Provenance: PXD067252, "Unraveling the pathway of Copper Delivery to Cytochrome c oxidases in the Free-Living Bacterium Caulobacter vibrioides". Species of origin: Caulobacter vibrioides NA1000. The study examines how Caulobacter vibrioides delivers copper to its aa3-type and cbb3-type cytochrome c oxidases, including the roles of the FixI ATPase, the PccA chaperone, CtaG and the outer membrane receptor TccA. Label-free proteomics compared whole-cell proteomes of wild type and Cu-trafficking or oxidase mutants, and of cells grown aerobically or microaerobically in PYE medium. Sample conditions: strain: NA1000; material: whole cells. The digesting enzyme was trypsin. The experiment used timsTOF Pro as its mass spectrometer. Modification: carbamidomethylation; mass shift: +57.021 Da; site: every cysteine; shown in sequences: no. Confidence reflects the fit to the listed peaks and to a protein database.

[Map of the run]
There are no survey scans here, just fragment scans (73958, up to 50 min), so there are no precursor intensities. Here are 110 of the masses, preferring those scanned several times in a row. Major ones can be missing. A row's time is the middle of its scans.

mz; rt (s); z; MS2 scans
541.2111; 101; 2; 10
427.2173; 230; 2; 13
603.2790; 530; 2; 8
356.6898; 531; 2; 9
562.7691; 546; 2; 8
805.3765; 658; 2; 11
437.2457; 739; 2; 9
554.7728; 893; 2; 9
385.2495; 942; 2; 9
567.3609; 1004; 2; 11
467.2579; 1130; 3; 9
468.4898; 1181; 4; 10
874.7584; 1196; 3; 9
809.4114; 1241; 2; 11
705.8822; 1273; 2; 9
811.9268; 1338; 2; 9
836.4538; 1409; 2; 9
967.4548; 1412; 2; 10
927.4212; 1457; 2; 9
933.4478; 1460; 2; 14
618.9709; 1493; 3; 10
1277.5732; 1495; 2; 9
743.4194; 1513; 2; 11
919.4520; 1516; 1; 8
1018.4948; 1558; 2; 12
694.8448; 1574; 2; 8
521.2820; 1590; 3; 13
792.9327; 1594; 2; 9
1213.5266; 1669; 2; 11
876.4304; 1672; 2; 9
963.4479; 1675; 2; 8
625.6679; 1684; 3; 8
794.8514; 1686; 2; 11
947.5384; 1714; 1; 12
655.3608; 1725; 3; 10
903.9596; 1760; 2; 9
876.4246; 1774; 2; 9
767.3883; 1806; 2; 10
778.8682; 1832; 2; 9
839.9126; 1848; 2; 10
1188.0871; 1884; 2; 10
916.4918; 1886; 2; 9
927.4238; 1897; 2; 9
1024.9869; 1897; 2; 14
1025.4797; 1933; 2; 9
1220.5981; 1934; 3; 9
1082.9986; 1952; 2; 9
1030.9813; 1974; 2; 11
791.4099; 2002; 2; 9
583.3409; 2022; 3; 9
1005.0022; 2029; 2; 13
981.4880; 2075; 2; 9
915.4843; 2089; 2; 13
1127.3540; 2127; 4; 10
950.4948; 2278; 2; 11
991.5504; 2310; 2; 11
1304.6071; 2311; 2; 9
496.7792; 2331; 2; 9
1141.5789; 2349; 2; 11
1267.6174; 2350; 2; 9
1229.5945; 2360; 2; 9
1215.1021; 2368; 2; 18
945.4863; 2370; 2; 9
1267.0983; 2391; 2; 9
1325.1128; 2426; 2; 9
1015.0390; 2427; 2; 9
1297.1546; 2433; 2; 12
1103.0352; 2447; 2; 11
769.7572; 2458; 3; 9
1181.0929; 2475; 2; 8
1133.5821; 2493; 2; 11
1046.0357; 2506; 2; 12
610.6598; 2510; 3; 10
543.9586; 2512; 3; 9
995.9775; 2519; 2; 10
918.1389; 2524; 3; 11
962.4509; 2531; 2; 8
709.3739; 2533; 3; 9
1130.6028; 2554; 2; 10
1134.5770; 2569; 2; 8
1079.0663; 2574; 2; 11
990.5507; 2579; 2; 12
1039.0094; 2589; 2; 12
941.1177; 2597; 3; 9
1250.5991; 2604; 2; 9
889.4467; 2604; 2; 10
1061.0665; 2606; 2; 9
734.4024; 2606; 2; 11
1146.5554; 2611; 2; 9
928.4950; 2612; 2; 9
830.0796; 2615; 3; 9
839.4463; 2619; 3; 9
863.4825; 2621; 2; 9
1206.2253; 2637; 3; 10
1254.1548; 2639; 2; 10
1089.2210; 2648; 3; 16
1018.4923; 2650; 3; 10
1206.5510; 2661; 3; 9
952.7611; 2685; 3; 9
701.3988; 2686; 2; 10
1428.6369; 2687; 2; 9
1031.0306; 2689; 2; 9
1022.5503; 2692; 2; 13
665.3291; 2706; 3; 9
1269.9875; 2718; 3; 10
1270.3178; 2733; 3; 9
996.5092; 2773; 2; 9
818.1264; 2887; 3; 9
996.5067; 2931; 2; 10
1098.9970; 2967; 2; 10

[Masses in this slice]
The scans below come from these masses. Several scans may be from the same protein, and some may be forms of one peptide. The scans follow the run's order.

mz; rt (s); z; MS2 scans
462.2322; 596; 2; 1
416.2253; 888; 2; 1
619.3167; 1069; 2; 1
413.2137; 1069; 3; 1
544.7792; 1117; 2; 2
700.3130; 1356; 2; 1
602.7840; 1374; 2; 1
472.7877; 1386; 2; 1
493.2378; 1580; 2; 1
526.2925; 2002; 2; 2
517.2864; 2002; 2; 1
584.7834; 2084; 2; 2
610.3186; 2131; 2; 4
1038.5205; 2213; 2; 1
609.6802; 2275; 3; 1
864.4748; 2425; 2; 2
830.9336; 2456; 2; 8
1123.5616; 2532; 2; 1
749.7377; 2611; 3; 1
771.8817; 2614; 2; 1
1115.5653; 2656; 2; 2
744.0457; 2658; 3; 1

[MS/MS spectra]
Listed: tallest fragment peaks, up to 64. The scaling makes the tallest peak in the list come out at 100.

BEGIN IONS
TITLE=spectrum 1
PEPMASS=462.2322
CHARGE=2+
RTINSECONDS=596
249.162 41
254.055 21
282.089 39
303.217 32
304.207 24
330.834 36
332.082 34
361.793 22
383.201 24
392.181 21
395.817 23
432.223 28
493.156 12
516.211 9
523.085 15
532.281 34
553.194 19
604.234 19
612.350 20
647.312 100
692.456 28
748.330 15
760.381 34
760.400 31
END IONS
Peak labels: 647.312 y6, 760.400 y7 +L, 249.162 a2
First choice: YLNRSEAA
Match confidence: moderate

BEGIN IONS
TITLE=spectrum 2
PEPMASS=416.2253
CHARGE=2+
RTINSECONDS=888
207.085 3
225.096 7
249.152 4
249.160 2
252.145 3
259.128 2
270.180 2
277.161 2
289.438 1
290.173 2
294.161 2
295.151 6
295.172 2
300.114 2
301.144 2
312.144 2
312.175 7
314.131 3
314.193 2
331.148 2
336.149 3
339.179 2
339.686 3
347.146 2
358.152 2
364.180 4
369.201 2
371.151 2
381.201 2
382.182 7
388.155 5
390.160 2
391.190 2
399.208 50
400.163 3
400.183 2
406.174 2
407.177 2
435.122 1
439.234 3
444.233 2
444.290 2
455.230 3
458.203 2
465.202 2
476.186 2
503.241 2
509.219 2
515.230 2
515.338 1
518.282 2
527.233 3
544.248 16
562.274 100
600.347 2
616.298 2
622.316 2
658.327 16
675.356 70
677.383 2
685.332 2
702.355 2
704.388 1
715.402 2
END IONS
Peak labels: 312.175 y2 +HR, 399.208 y3 +S, 562.274 y4 +Y, 675.356 y5 +L, 270.180 b3 +GVL, 295.151 y2-NH3, 381.201 y3-H2O, 382.182 y3-NH3, 658.327 y5-NH3, 207.085 int. SH-H2O, 225.096 int. SH
First choice: GVLYSHR
Match confidence: high

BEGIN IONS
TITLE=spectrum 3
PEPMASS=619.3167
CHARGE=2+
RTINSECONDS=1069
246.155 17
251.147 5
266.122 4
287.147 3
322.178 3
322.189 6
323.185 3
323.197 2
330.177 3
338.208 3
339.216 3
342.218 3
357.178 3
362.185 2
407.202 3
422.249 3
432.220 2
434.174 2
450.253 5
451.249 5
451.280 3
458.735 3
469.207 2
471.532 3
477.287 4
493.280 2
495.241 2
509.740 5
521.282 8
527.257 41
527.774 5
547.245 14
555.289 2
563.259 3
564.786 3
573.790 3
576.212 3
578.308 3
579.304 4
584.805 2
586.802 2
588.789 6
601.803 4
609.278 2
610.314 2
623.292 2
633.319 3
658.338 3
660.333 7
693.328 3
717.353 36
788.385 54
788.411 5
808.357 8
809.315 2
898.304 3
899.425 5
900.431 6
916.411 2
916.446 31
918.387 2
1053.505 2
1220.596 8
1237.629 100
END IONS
Peak labels: 246.155 y2 +AR, 432.220 y4 +AD, 547.245 y5 +D, 660.333 y6 +L, 717.353 y7 +G, 788.385 y8 +A, 916.446 y9 +Q, 458.735 y9++, 1053.505 y10 +H, 527.257 y10++, 322.189 b3 +ALH, 450.253 b4 +Q, 521.282 b5 +A, 578.308 b6 +G, 899.425 y9-NH3, 788.411 b8-H2O, 422.249 a4, 610.314 parent-H2O++, 1237.629 parent, 357.178 int. AGLD, 900.431 y9-NH3 iso1
First choice: ALHQAGLDADAR
Match confidence: very high

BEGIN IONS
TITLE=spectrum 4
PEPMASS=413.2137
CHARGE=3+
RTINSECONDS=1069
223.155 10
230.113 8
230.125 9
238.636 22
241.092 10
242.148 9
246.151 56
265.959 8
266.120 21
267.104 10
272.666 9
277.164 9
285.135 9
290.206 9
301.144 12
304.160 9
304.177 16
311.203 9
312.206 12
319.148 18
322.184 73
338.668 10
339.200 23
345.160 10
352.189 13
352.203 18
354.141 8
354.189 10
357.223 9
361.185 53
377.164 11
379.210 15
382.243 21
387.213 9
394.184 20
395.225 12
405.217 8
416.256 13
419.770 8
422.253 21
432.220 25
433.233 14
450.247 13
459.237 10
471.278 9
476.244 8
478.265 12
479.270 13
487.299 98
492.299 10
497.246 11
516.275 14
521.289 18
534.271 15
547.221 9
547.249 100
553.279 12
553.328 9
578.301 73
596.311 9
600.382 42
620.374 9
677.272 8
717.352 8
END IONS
Same neutral mass as scan 3, in a different charge state and at about the same time. Shared peaks include that scan's b3, b4, b5, b6, y2, y4, y5 and y7.
Peak labels: 246.151 y2 +AR, 361.185 y3 +D, 432.220 y4 +A, 547.249 y5 +D, 717.352 y7 +GL, 322.184 b3 +ALH, 450.247 b4 +Q, 521.289 b5 +A, 578.301 b6 +G, 304.177 b3-H2O, 422.253 a4, 242.148 int. AGL, 379.210 int. LHQ, 394.184 int. HQAG
First choice: ALHQAGLDADAR
Match confidence: very high

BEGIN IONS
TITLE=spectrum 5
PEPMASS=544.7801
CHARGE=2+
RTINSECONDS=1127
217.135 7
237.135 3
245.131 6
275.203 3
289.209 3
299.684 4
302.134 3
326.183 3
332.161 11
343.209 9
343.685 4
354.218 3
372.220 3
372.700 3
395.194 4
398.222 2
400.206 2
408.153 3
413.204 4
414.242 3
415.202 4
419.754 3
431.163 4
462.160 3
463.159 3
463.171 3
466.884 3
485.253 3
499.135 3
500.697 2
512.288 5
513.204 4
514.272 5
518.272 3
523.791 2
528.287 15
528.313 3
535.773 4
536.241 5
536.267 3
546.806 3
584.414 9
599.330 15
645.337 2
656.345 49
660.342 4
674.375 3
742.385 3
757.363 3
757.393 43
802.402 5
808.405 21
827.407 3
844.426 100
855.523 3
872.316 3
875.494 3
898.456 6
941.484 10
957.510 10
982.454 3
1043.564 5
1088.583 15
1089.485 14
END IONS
Peak labels: 343.209 y3 +PAR, 414.242 y4 +A, 528.287 y5 +N, 599.330 y6 +A, 656.345 y7 +G, 757.393 y8 +T, 844.426 y9 +S, 957.510 y10 +L, 245.131 b2 +ML, 332.161 b3 +S, 326.183 y3-NH3, 415.202 b4-H2O, 217.135 a2, 535.773 parent-H2O++, 536.267 parent-NH3++
First choice: MLSTGANAPAR
Match confidence: very high

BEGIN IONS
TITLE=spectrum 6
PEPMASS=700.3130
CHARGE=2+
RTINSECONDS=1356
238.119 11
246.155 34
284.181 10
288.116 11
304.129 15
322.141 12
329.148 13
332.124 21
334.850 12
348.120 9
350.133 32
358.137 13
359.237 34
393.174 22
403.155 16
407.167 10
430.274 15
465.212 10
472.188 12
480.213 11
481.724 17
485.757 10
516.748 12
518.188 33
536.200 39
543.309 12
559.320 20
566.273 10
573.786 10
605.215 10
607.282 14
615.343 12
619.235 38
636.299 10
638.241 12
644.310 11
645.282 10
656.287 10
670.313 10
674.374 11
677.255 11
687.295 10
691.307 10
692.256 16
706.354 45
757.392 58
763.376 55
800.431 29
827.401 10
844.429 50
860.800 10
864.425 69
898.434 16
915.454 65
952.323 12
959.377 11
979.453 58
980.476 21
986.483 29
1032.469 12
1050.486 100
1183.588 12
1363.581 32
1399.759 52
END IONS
Peak labels: 246.155 y2 +AR, 359.237 y3 +I, 430.274 y4 +A, 559.320 y5 +E, 706.354 y6 +M(+15.99), 763.376 y7 +G, 864.425 y8 +T, 979.453 y9 +D, 1050.486 y10 +A, 607.282 y11++ +Y, 350.133 b3 +EGY, 536.200 b5 +AD, 800.431 y8-CH4SO, 915.454 y9-CH4SO, 481.724 y9-NH3++, 986.483 y10-CH4SO, 1032.469 y10-H2O, 516.748 y10-H2O++, 332.124 b3-H2O, 403.155 b4-H2O, 518.188 b5-H2O, 619.235 b6-H2O, 952.323 b9-H2O, 322.141 a3, 691.307 parent-H2O++, 288.116 int. ADT, 348.120 int. M(+15.99)EA
First choice: EGYADTGM(+15.99)EAIAR
Match confidence: very high

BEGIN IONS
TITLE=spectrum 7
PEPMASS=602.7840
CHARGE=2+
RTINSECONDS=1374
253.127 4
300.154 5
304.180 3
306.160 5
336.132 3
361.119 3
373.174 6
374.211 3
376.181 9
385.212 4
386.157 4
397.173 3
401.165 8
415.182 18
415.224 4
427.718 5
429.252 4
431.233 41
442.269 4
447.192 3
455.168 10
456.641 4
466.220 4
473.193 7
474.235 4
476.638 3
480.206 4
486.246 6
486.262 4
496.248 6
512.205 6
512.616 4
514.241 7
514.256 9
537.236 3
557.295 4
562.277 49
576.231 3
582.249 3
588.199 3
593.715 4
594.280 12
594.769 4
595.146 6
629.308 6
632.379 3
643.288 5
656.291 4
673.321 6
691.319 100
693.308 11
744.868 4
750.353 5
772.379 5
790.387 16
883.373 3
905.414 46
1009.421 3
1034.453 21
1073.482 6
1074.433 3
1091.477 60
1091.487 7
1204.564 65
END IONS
Peak labels: 374.211 y3 +AQR, 431.233 y4 +G, 562.277 y5 +M, 691.319 y6 +E, 790.387 y7 +V, 905.414 y8 +D, 1034.453 y9 +E, 1091.477 y10 +G, 300.154 b3 +IGE, 415.182 b4 +D, 514.256 b5 +V, 643.288 b6 +E, 772.379 y7-H2O, 537.236 y10-H2O++, 397.173 b4-H2O, 1204.564 parent, 401.165 int. GEDV
First choice: IGEDVEMGAQR
Match confidence: very high

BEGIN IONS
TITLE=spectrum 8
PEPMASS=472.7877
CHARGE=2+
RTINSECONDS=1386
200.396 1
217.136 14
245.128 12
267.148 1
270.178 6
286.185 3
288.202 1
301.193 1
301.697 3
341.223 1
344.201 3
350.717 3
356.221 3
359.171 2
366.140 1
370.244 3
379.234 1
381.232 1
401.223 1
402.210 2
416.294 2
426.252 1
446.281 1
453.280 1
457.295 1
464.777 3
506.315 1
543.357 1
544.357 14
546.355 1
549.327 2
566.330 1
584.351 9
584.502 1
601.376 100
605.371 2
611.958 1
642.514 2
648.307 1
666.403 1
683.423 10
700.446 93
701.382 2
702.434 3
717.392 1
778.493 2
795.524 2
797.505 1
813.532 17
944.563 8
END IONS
Peak labels: 416.294 y3 +LKR, 544.357 y5 +AG, 601.376 y6 +G, 301.193 y6++, 700.446 y7 +V, 813.532 y8 +L, 245.128 b2 +ML, 344.201 b3 +V, 401.223 b4 +G, 286.185 y2-NH3, 584.351 y6-NH3, 683.423 y7-NH3, 217.136 a2, 370.244 int. AGLK
First choice: MLVGAGLKR
Match confidence: very high

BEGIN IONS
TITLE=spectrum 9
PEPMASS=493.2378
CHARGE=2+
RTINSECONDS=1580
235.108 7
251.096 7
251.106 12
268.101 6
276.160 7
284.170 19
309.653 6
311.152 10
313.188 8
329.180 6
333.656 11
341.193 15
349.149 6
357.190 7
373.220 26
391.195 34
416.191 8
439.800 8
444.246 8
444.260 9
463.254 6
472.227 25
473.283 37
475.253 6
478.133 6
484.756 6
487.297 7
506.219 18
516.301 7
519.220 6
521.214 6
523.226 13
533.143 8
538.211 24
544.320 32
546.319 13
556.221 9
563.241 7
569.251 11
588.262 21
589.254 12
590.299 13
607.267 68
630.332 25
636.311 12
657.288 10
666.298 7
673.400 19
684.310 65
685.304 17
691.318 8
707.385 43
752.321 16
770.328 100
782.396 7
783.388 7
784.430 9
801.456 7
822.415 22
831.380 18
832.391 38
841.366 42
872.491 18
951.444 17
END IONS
Peak labels: 473.283 y5, 544.320 y6 +A, 707.385 y7 +Y, 822.415 y8 +D, 251.106 a2
First choice: YDYAGLAGR
Match confidence: high
Further peaks fit a co-eluting peptide: LAQIGLSQR (2+), giving 313.188 b3, 673.400 y6, 801.456 y7, 872.491 y8

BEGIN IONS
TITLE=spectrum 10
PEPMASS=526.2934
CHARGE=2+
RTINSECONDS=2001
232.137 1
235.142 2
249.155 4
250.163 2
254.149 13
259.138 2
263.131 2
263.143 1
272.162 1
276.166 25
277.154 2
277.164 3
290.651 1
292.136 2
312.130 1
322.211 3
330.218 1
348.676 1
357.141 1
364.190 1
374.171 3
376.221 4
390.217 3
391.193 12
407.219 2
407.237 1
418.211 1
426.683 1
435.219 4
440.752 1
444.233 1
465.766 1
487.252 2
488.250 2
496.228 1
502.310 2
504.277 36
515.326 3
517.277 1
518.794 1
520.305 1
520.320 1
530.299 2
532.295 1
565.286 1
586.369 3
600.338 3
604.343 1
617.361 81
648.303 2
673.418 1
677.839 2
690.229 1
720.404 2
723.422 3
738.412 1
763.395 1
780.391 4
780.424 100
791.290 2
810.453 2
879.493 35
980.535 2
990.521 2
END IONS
Peak labels: 276.166 y2 +TR, 391.193 y3 +D, 504.277 y4 +L, 617.361 y5 +I, 780.424 y6 +Y, 879.493 y7 +V, 980.535 y8 +T, 272.162 b3 +ATV, 435.219 b4 +Y, 259.138 y2-NH3, 374.171 y3-NH3, 487.252 y4-NH3, 600.338 y5-NH3, 763.395 y6-NH3, 254.149 b3-H2O, 530.299 b5-H2O, 277.154 int. YI, 376.221 int. VYI
First choice: ATVYILDTR
Match confidence: very high

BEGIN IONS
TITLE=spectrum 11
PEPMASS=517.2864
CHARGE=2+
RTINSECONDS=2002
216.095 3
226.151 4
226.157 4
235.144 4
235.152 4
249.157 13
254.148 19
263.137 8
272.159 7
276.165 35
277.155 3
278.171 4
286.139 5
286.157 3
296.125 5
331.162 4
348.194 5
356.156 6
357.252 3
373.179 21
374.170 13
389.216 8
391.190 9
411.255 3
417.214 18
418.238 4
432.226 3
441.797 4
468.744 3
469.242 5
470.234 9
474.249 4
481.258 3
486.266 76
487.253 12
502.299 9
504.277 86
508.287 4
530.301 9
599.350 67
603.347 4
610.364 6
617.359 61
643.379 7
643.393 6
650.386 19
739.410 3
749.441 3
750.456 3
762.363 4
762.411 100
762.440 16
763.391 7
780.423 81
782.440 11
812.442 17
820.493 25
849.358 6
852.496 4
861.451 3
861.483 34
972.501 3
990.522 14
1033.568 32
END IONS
Peak labels: 276.165 y2 +TR, 373.179 y3 +D(-18.01), 486.266 y4 +L, 599.350 y5 +I, 762.411 y6 +Y, 861.483 y7 +V, 272.159 b3 +ATV, 356.156 y3-NH3, 469.242 y4-NH3, 254.148 b3-H2O, 417.214 b4-H2O, 530.301 b5-H2O, 643.379 b6-H2O, 508.287 parent-H2O++, 1033.568 parent, 235.144 int. VY-CO, 249.157 int. YI-CO, 263.137 int. VY, 277.155 int. YI, 487.253 int. YILD(-18.01)
First choice: ATVYILD(-18.01)TR
Match confidence: very low
Competing matches: AT(-18.01)VYILDTR [very low]
The site of the modification is ambiguous.

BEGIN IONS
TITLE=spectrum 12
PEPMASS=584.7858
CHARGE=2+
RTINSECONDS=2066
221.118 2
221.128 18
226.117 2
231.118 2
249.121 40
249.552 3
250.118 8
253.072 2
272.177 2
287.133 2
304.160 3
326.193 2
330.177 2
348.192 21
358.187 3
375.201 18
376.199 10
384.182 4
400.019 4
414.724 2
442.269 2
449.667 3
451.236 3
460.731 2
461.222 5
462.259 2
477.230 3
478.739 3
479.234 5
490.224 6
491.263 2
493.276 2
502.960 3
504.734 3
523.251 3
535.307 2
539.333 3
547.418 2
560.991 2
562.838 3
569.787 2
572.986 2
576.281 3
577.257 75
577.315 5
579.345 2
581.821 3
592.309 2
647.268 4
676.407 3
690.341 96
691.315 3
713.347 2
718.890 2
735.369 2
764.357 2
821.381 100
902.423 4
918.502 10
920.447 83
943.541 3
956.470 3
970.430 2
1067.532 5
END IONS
Peak labels: 304.160 y2 +ER, 375.201 y3 +A, 490.224 y4 +D, 577.257 y5 +S, 690.341 y6 +L, 821.381 y7 +M, 920.447 y8 +V, 460.731 y8++, 1067.532 y9 +F, 249.121 b2 +TF, 348.192 b3 +V, 479.234 b4 +M, 592.309 b5 +L, 287.133 y2-NH3, 330.177 b3-H2O, 461.222 b4-H2O, 221.128 a2, 451.236 a4, 576.281 parent-NH3++
First choice: TFVMLSDAER
Match confidence: very high

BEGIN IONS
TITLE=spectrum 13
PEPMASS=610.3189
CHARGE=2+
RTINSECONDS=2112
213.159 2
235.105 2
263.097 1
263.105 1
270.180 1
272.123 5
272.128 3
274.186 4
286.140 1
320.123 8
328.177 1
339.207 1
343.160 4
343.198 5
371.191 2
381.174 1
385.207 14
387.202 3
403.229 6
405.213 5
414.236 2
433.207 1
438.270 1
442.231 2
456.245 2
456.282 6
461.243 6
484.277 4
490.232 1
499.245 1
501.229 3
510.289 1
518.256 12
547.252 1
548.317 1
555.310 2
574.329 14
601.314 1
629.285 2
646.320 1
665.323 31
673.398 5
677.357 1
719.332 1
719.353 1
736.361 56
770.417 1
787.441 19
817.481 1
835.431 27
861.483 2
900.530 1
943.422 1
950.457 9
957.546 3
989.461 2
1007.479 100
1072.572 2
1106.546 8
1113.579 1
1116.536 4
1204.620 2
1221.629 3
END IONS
Peak labels: 274.186 y2 +VR, 403.229 y3 +E, 518.256 y4 +D, 665.323 y5 +F, 736.361 y6 +A, 835.431 y7 +V, 950.457 y8 +D, 1007.479 y9 +G, 1106.546 y10 +V, 213.159 b2 +LV, 270.180 b3 +G, 385.207 b4 +D, 484.277 b5 +V, 555.310 b6 +A, 501.229 y4-NH3, 719.332 y6-NH3, 989.461 y9-H2O, 456.282 a5, 601.314 parent-H2O++, 272.123 int. VGD, 286.140 int. DVA, 343.160 int. GDVA, 371.191 int. VGDV, 433.207 int. DVAF
First choice: LVGDVAFDEVR
Match confidence: very high

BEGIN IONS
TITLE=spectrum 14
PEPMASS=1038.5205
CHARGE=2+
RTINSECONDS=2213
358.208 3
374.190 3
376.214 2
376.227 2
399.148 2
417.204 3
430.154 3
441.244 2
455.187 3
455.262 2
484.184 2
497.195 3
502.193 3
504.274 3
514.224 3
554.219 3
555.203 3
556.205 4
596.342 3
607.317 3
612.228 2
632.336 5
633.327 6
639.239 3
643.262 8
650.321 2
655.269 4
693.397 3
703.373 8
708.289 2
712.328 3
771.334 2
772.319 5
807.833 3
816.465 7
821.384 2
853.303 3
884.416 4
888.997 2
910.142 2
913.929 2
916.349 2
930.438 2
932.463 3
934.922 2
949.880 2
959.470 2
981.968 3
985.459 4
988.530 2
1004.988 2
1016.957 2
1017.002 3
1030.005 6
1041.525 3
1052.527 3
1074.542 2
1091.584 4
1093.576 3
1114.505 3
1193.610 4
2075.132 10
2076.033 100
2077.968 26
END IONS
Peak labels: 376.214 y3 +QTK, 504.274 y4 +Q, 632.336 y5 +Q, 703.373 y6 +A, 816.465 y7 +L, 1091.584 y9 +FQ, 643.262 b7, 771.334 b8 +Q, 884.416 b9 +L, 985.459 b10 +T, 358.208 y3-H2O, 1074.542 y9-NH3, 554.219 b6-H2O, 555.203 b6-NH3, 1114.505 b11-H2O, 1030.005 parent-NH3++, 2076.033 parent, 430.154 int. GQED, 441.244 int. QLAQ
First choice: AGQEDAAQLTFQLAQQQTK
Match confidence: very high

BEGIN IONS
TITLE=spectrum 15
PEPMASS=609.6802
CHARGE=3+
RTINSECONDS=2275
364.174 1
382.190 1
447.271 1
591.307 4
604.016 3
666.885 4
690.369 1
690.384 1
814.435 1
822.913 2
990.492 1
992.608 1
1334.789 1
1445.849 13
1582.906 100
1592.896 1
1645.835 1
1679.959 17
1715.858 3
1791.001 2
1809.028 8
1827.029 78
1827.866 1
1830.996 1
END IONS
Peak labels: 591.307 y5, 690.384 y6 +V, 666.885 y11++, 1445.849 y12 +L, 1582.906 y13 +H, 1679.959 y14 +P, 382.190 b3 +FPH, 814.435 b6 +LYR, 364.174 b3-H2O, 1827.029 parent
First choice: FPHLYRPLLVSEVTR
Match confidence: very high

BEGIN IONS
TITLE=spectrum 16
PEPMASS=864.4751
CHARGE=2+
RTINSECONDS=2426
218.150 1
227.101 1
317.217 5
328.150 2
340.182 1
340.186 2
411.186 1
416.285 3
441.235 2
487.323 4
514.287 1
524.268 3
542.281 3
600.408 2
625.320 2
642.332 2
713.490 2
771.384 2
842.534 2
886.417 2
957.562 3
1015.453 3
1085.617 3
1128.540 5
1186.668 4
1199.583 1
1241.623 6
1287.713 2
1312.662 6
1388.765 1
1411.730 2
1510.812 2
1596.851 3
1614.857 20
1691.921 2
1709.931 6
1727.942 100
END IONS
Peak labels: 218.150 y2 +AK, 317.217 y3 +V, 416.285 y4 +V, 487.323 y5 +A, 600.408 y6 +L, 713.490 y7 +L, 842.534 y8 +E, 957.562 y9 +D, 1085.617 y10 +Q, 1186.668 y11 +T, 1287.713 y12 +T, 1388.765 y13 +T, 1614.857 y15 +PE, 340.186 b3 +LPE, 441.235 b4 +T, 542.281 b5 +T, 771.384 b7 +TQ, 886.417 b8 +D, 1015.453 b9 +E, 1128.540 b10 +L, 1241.623 b11 +L, 1312.662 b12 +A, 1411.730 b13 +V, 1510.812 b14 +V, 1596.851 y15-H2O, 524.268 b5-H2O, 625.320 b6-H2O, 514.287 a5, 1727.942 parent, 227.101 int. PE, 328.150 int. PET
First choice: LPETTTQDELLAVVAK
Match confidence: very high

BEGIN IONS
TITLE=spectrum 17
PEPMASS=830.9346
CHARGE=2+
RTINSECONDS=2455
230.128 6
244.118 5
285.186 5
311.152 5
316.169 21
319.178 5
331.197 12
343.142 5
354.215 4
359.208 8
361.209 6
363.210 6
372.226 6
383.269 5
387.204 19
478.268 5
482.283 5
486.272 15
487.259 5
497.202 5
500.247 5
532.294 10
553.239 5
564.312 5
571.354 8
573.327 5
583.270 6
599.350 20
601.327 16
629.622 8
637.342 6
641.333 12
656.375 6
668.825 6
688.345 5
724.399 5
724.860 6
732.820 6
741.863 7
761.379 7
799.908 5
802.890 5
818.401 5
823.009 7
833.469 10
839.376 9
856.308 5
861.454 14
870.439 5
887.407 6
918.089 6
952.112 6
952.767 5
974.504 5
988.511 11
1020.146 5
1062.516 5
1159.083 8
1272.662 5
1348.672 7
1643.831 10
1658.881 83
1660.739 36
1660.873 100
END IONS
Peak labels: 331.197 y3 +PSK, 478.268 y4 +F, 641.333 y5 +Y, 988.511 y8 +LYA, 1348.672 y12
First choice: AAGISTATLYAYFPSK
Match confidence: high
Competing matches: PFAAVINSAAWTAVDK [very low]
More than one peptide fits the precursor and some of the fragments.

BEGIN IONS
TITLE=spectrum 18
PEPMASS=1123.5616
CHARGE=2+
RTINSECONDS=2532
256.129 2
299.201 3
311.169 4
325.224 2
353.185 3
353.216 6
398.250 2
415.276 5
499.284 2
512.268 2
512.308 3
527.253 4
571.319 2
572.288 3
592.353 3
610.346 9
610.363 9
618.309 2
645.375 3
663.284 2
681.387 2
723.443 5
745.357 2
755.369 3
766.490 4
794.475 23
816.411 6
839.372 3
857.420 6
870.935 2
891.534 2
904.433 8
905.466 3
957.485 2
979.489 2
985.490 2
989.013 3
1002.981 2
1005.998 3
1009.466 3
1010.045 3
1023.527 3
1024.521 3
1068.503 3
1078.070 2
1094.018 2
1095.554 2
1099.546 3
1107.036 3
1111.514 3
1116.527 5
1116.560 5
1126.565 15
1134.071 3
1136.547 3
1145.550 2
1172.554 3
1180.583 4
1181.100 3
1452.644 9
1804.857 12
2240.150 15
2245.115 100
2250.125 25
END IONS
Peak labels: 1452.644 y12, 1804.857 y16, 610.363 b7, 723.443 b8 +L, 794.475 b9 +A, 891.534 b10 +P, 979.489 y18-NH3++, 311.169 b4-H2O, 592.353 b7-H2O
First choice: LASGLPALAPCTPTGCMM(+15.99)LIR
Match confidence: low
Competing matches: LASGLPALAPCTPTGCM(+15.99)MLIR [low]
The site of the modification is ambiguous.

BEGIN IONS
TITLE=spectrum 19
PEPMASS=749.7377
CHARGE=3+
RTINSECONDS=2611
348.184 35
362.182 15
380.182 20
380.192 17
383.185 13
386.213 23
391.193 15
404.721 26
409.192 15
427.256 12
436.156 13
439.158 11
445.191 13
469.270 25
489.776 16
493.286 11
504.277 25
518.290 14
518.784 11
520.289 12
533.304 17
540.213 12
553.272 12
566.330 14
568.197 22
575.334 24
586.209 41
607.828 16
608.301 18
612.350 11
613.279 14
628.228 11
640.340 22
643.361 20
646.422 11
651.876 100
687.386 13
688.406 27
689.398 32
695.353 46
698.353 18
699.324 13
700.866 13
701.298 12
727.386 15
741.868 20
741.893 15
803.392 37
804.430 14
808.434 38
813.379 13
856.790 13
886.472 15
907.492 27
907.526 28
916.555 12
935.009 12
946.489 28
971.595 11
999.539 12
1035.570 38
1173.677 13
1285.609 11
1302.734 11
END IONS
Peak labels: 386.213 y3 +NPR, 695.353 y6 +HTA, 348.184 y6++, 808.434 y7 +L, 404.721 y7++, 907.526 y8 +V, 489.776 y9++ +A, 1035.570 y10 +G, 518.290 y10++, 1302.734 y13 +PGI, 651.876 y13++, 687.386 y14++ +A, 804.430 y16++ +YA, 380.192 b3 +HLE, 493.286 b4 +L, 640.340 b5 +F, 643.361 y13-NH3++, 362.182 b3-H2O, 612.350 a5
First choice: HLELFYAAPGIGAVLHTANPR
Match confidence: very high

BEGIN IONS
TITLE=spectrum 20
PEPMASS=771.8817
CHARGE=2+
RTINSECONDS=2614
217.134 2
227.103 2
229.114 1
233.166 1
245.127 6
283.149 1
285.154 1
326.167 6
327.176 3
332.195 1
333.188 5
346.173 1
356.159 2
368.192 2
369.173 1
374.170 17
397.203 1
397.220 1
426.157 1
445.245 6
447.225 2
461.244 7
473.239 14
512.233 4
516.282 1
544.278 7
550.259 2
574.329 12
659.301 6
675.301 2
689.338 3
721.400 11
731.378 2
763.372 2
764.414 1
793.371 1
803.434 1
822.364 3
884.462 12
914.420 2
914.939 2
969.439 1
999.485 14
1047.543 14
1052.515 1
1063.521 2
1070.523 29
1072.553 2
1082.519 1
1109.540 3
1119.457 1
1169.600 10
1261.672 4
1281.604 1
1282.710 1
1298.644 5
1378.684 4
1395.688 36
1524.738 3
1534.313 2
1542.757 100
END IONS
Peak labels: 333.188 y3 +SAR, 461.244 y4 +Q, 574.329 y5 +L, 721.400 y6 +F, 884.462 y7 +Y, 999.485 y8 +D, 1070.523 y9 +A, 1169.600 y10 +V, 1298.644 y11 +E, 1395.688 y12 +P, 245.127 b2 +FP, 374.170 b3 +E, 473.239 b4 +V, 544.278 b5 +A, 659.301 b6 +D, 822.364 b7 +Y, 969.439 b8 +F, 1082.519 b9 +L, 1052.515 y9-H2O, 1281.604 y11-NH3, 689.338 y12-H2O++, 356.159 b3-H2O, 217.134 a2, 346.173 a3, 445.245 a4, 516.282 a5, 763.372 parent-NH3++, 1542.757 parent, 227.103 int. PE, 512.233 int. PEVAD, 675.301 int. PEVADY
First choice: FPEVADYFLQSAR
Match confidence: very high

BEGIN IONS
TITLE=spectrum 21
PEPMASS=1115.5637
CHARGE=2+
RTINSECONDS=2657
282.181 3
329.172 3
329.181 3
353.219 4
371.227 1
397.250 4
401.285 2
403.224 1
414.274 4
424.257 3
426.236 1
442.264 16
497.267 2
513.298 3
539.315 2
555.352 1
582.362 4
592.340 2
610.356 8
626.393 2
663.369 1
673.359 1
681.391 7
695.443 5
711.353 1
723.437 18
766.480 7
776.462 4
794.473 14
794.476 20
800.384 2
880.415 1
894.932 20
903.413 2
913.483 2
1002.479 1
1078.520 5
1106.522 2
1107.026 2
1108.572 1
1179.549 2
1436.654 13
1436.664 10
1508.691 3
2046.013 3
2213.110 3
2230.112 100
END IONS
Peak labels: 401.285 y3 +LIR, 663.369 y5 +MM, 880.415 y7 +GC, 1078.520 y9 +PT, 1179.549 y10 +T, 1436.654 y12 +PC, 894.932 y16++, 2046.013 y19 +SGL, 329.181 b4, 442.264 b5 +L, 539.315 b6 +P, 610.356 b7 +A, 723.437 b8 +L, 794.476 b9 +A, 424.257 b5-H2O, 592.340 b7-H2O, 776.462 b9-H2O, 582.362 a7, 695.443 a8, 766.480 a9, 2230.112 parent, 282.181 int. LPA, 353.219 int. PALA
First choice: LASGLPALAPCTPTGCMMLIR
Match confidence: very high

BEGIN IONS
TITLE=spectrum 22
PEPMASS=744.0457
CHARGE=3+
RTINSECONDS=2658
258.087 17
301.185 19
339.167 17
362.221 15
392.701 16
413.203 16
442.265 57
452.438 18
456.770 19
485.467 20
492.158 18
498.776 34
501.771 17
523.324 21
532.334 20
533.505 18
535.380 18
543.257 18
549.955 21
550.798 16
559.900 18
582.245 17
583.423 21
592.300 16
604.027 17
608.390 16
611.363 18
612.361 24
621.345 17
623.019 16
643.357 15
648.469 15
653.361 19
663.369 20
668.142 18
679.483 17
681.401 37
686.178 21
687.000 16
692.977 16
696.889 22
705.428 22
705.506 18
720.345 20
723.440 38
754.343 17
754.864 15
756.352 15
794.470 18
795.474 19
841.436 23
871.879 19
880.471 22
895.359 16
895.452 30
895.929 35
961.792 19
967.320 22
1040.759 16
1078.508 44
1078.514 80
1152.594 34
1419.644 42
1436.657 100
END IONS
The same neutral mass as scan 21, in a different charge state and at about the same time. The peaks in common include scan 21's b5, b8, b9, y5, y9 and y12.
Peak labels: 532.334 y4, 663.369 y5 +M, 1078.514 y9, 1436.657 y12 +PCT, 754.343 y13++ +A, 442.265 b5, 723.440 b8 +PAL, 794.470 b9 +A, 1152.594 b12 +PCT, 1419.644 y12-NH3, 705.428 b8-H2O
First choice: LASGLPALAPCTPTGCMMLIR
Match confidence: high

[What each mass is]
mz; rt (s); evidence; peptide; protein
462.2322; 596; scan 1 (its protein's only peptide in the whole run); YLNRSEAA (uncertain); ATP-dependent helicase (A0A290MW84), if the peptide is right (rests on one peptide)
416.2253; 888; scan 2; GVLYSHR; Long-chain-fatty-acid--CoA ligase (A0A0H3C3Z8)
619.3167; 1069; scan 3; ALHQAGLDADAR; Uncharacterized protein (A0A0H3CCD8)
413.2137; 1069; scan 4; ALHQAGLDADAR; Uncharacterized protein (A0A0H3CCD8)
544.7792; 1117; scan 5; MLSTGANAPAR; Uncharacterized protein (A0A0H3CCD8)
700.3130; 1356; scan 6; EGYADTGM(+15.99)EAIAR; TetR-family transcriptional regulator (A0A0H3C628)
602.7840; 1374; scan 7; IGEDVEMGAQR; Uncharacterized protein (A0A0H3CCD8)
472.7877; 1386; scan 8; MLVGAGLKR; TetR-family transcriptional regulator (A0A0H3C628)
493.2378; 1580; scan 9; YDYAGLAGR; Long-chain-fatty-acid--CoA ligase (A0A0H3C3Z8)
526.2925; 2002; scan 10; ATVYILDTR; DUF3576 domain-containing protein (A0A0H3CEJ8)
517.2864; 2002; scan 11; ATVYILD(-18.01)TR (only a guess); DUF3576 domain-containing protein (A0A0H3CEJ8), if the peptide is right
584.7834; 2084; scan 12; TFVMLSDAER; Long-chain-fatty-acid--CoA ligase (A0A0H3C3Z8)
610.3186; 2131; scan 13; LVGDVAFDEVR; folD
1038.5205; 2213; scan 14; AGQEDAAQLTFQLAQQQTK; Uncharacterized protein (A0A0H3CCD8)
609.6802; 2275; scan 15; FPHLYRPLLVSEVTR; Conserved hypothetical cytosolic protein (A0A0H3C640)
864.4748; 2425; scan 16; LPETTTQDELLAVVAK; folD
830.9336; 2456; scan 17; AAGISTATLYAYFPSK; TetR-family transcriptional regulator (A0A0H3C628)
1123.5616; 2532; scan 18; LASGLPALAPCTPTGCMM(+15.99)LIR (site uncertain); folD
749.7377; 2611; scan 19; HLELFYAAPGIGAVLHTANPR; Long-chain-fatty-acid--CoA ligase (A0A0H3C3Z8)
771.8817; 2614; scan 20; FPEVADYFLQSAR; TetR-family transcriptional regulator (A0A0H3C628)
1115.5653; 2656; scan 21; LASGLPALAPCTPTGCMMLIR; folD
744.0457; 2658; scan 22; LASGLPALAPCTPTGCMMLIR; folD

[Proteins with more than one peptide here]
- Scans 2, 9, 12 and 19: 4 peptides of Long-chain-fatty-acid--CoA ligase (CCNA_00192, A0A0H3C3Z8). These scans cover residues 41-49, 78-98, 138-147 and 194-200 of its 539 residues.
- Scans 3, 4, 5, 7 and 14: 4 peptides of Uncharacterized protein (CCNA_03102, A0A0H3CCD8). These scans cover residues 92-113, 186-204 and 469-480 of its 494 residues.
- Scans 6, 8, 17 and 20: 4 peptides of TetR-family transcriptional regulator (CCNA_00967, A0A0H3C628). These scans cover residues 1-9, 28-56 and 119-131 of its 206 residues.
- Scans 13, 16, 18, 21 and 22: 3 peptides of Bifunctional protein FolD (folD, B8H4A3). These scans cover residues 71-86, 132-152 and 251-261 of its 297 residues.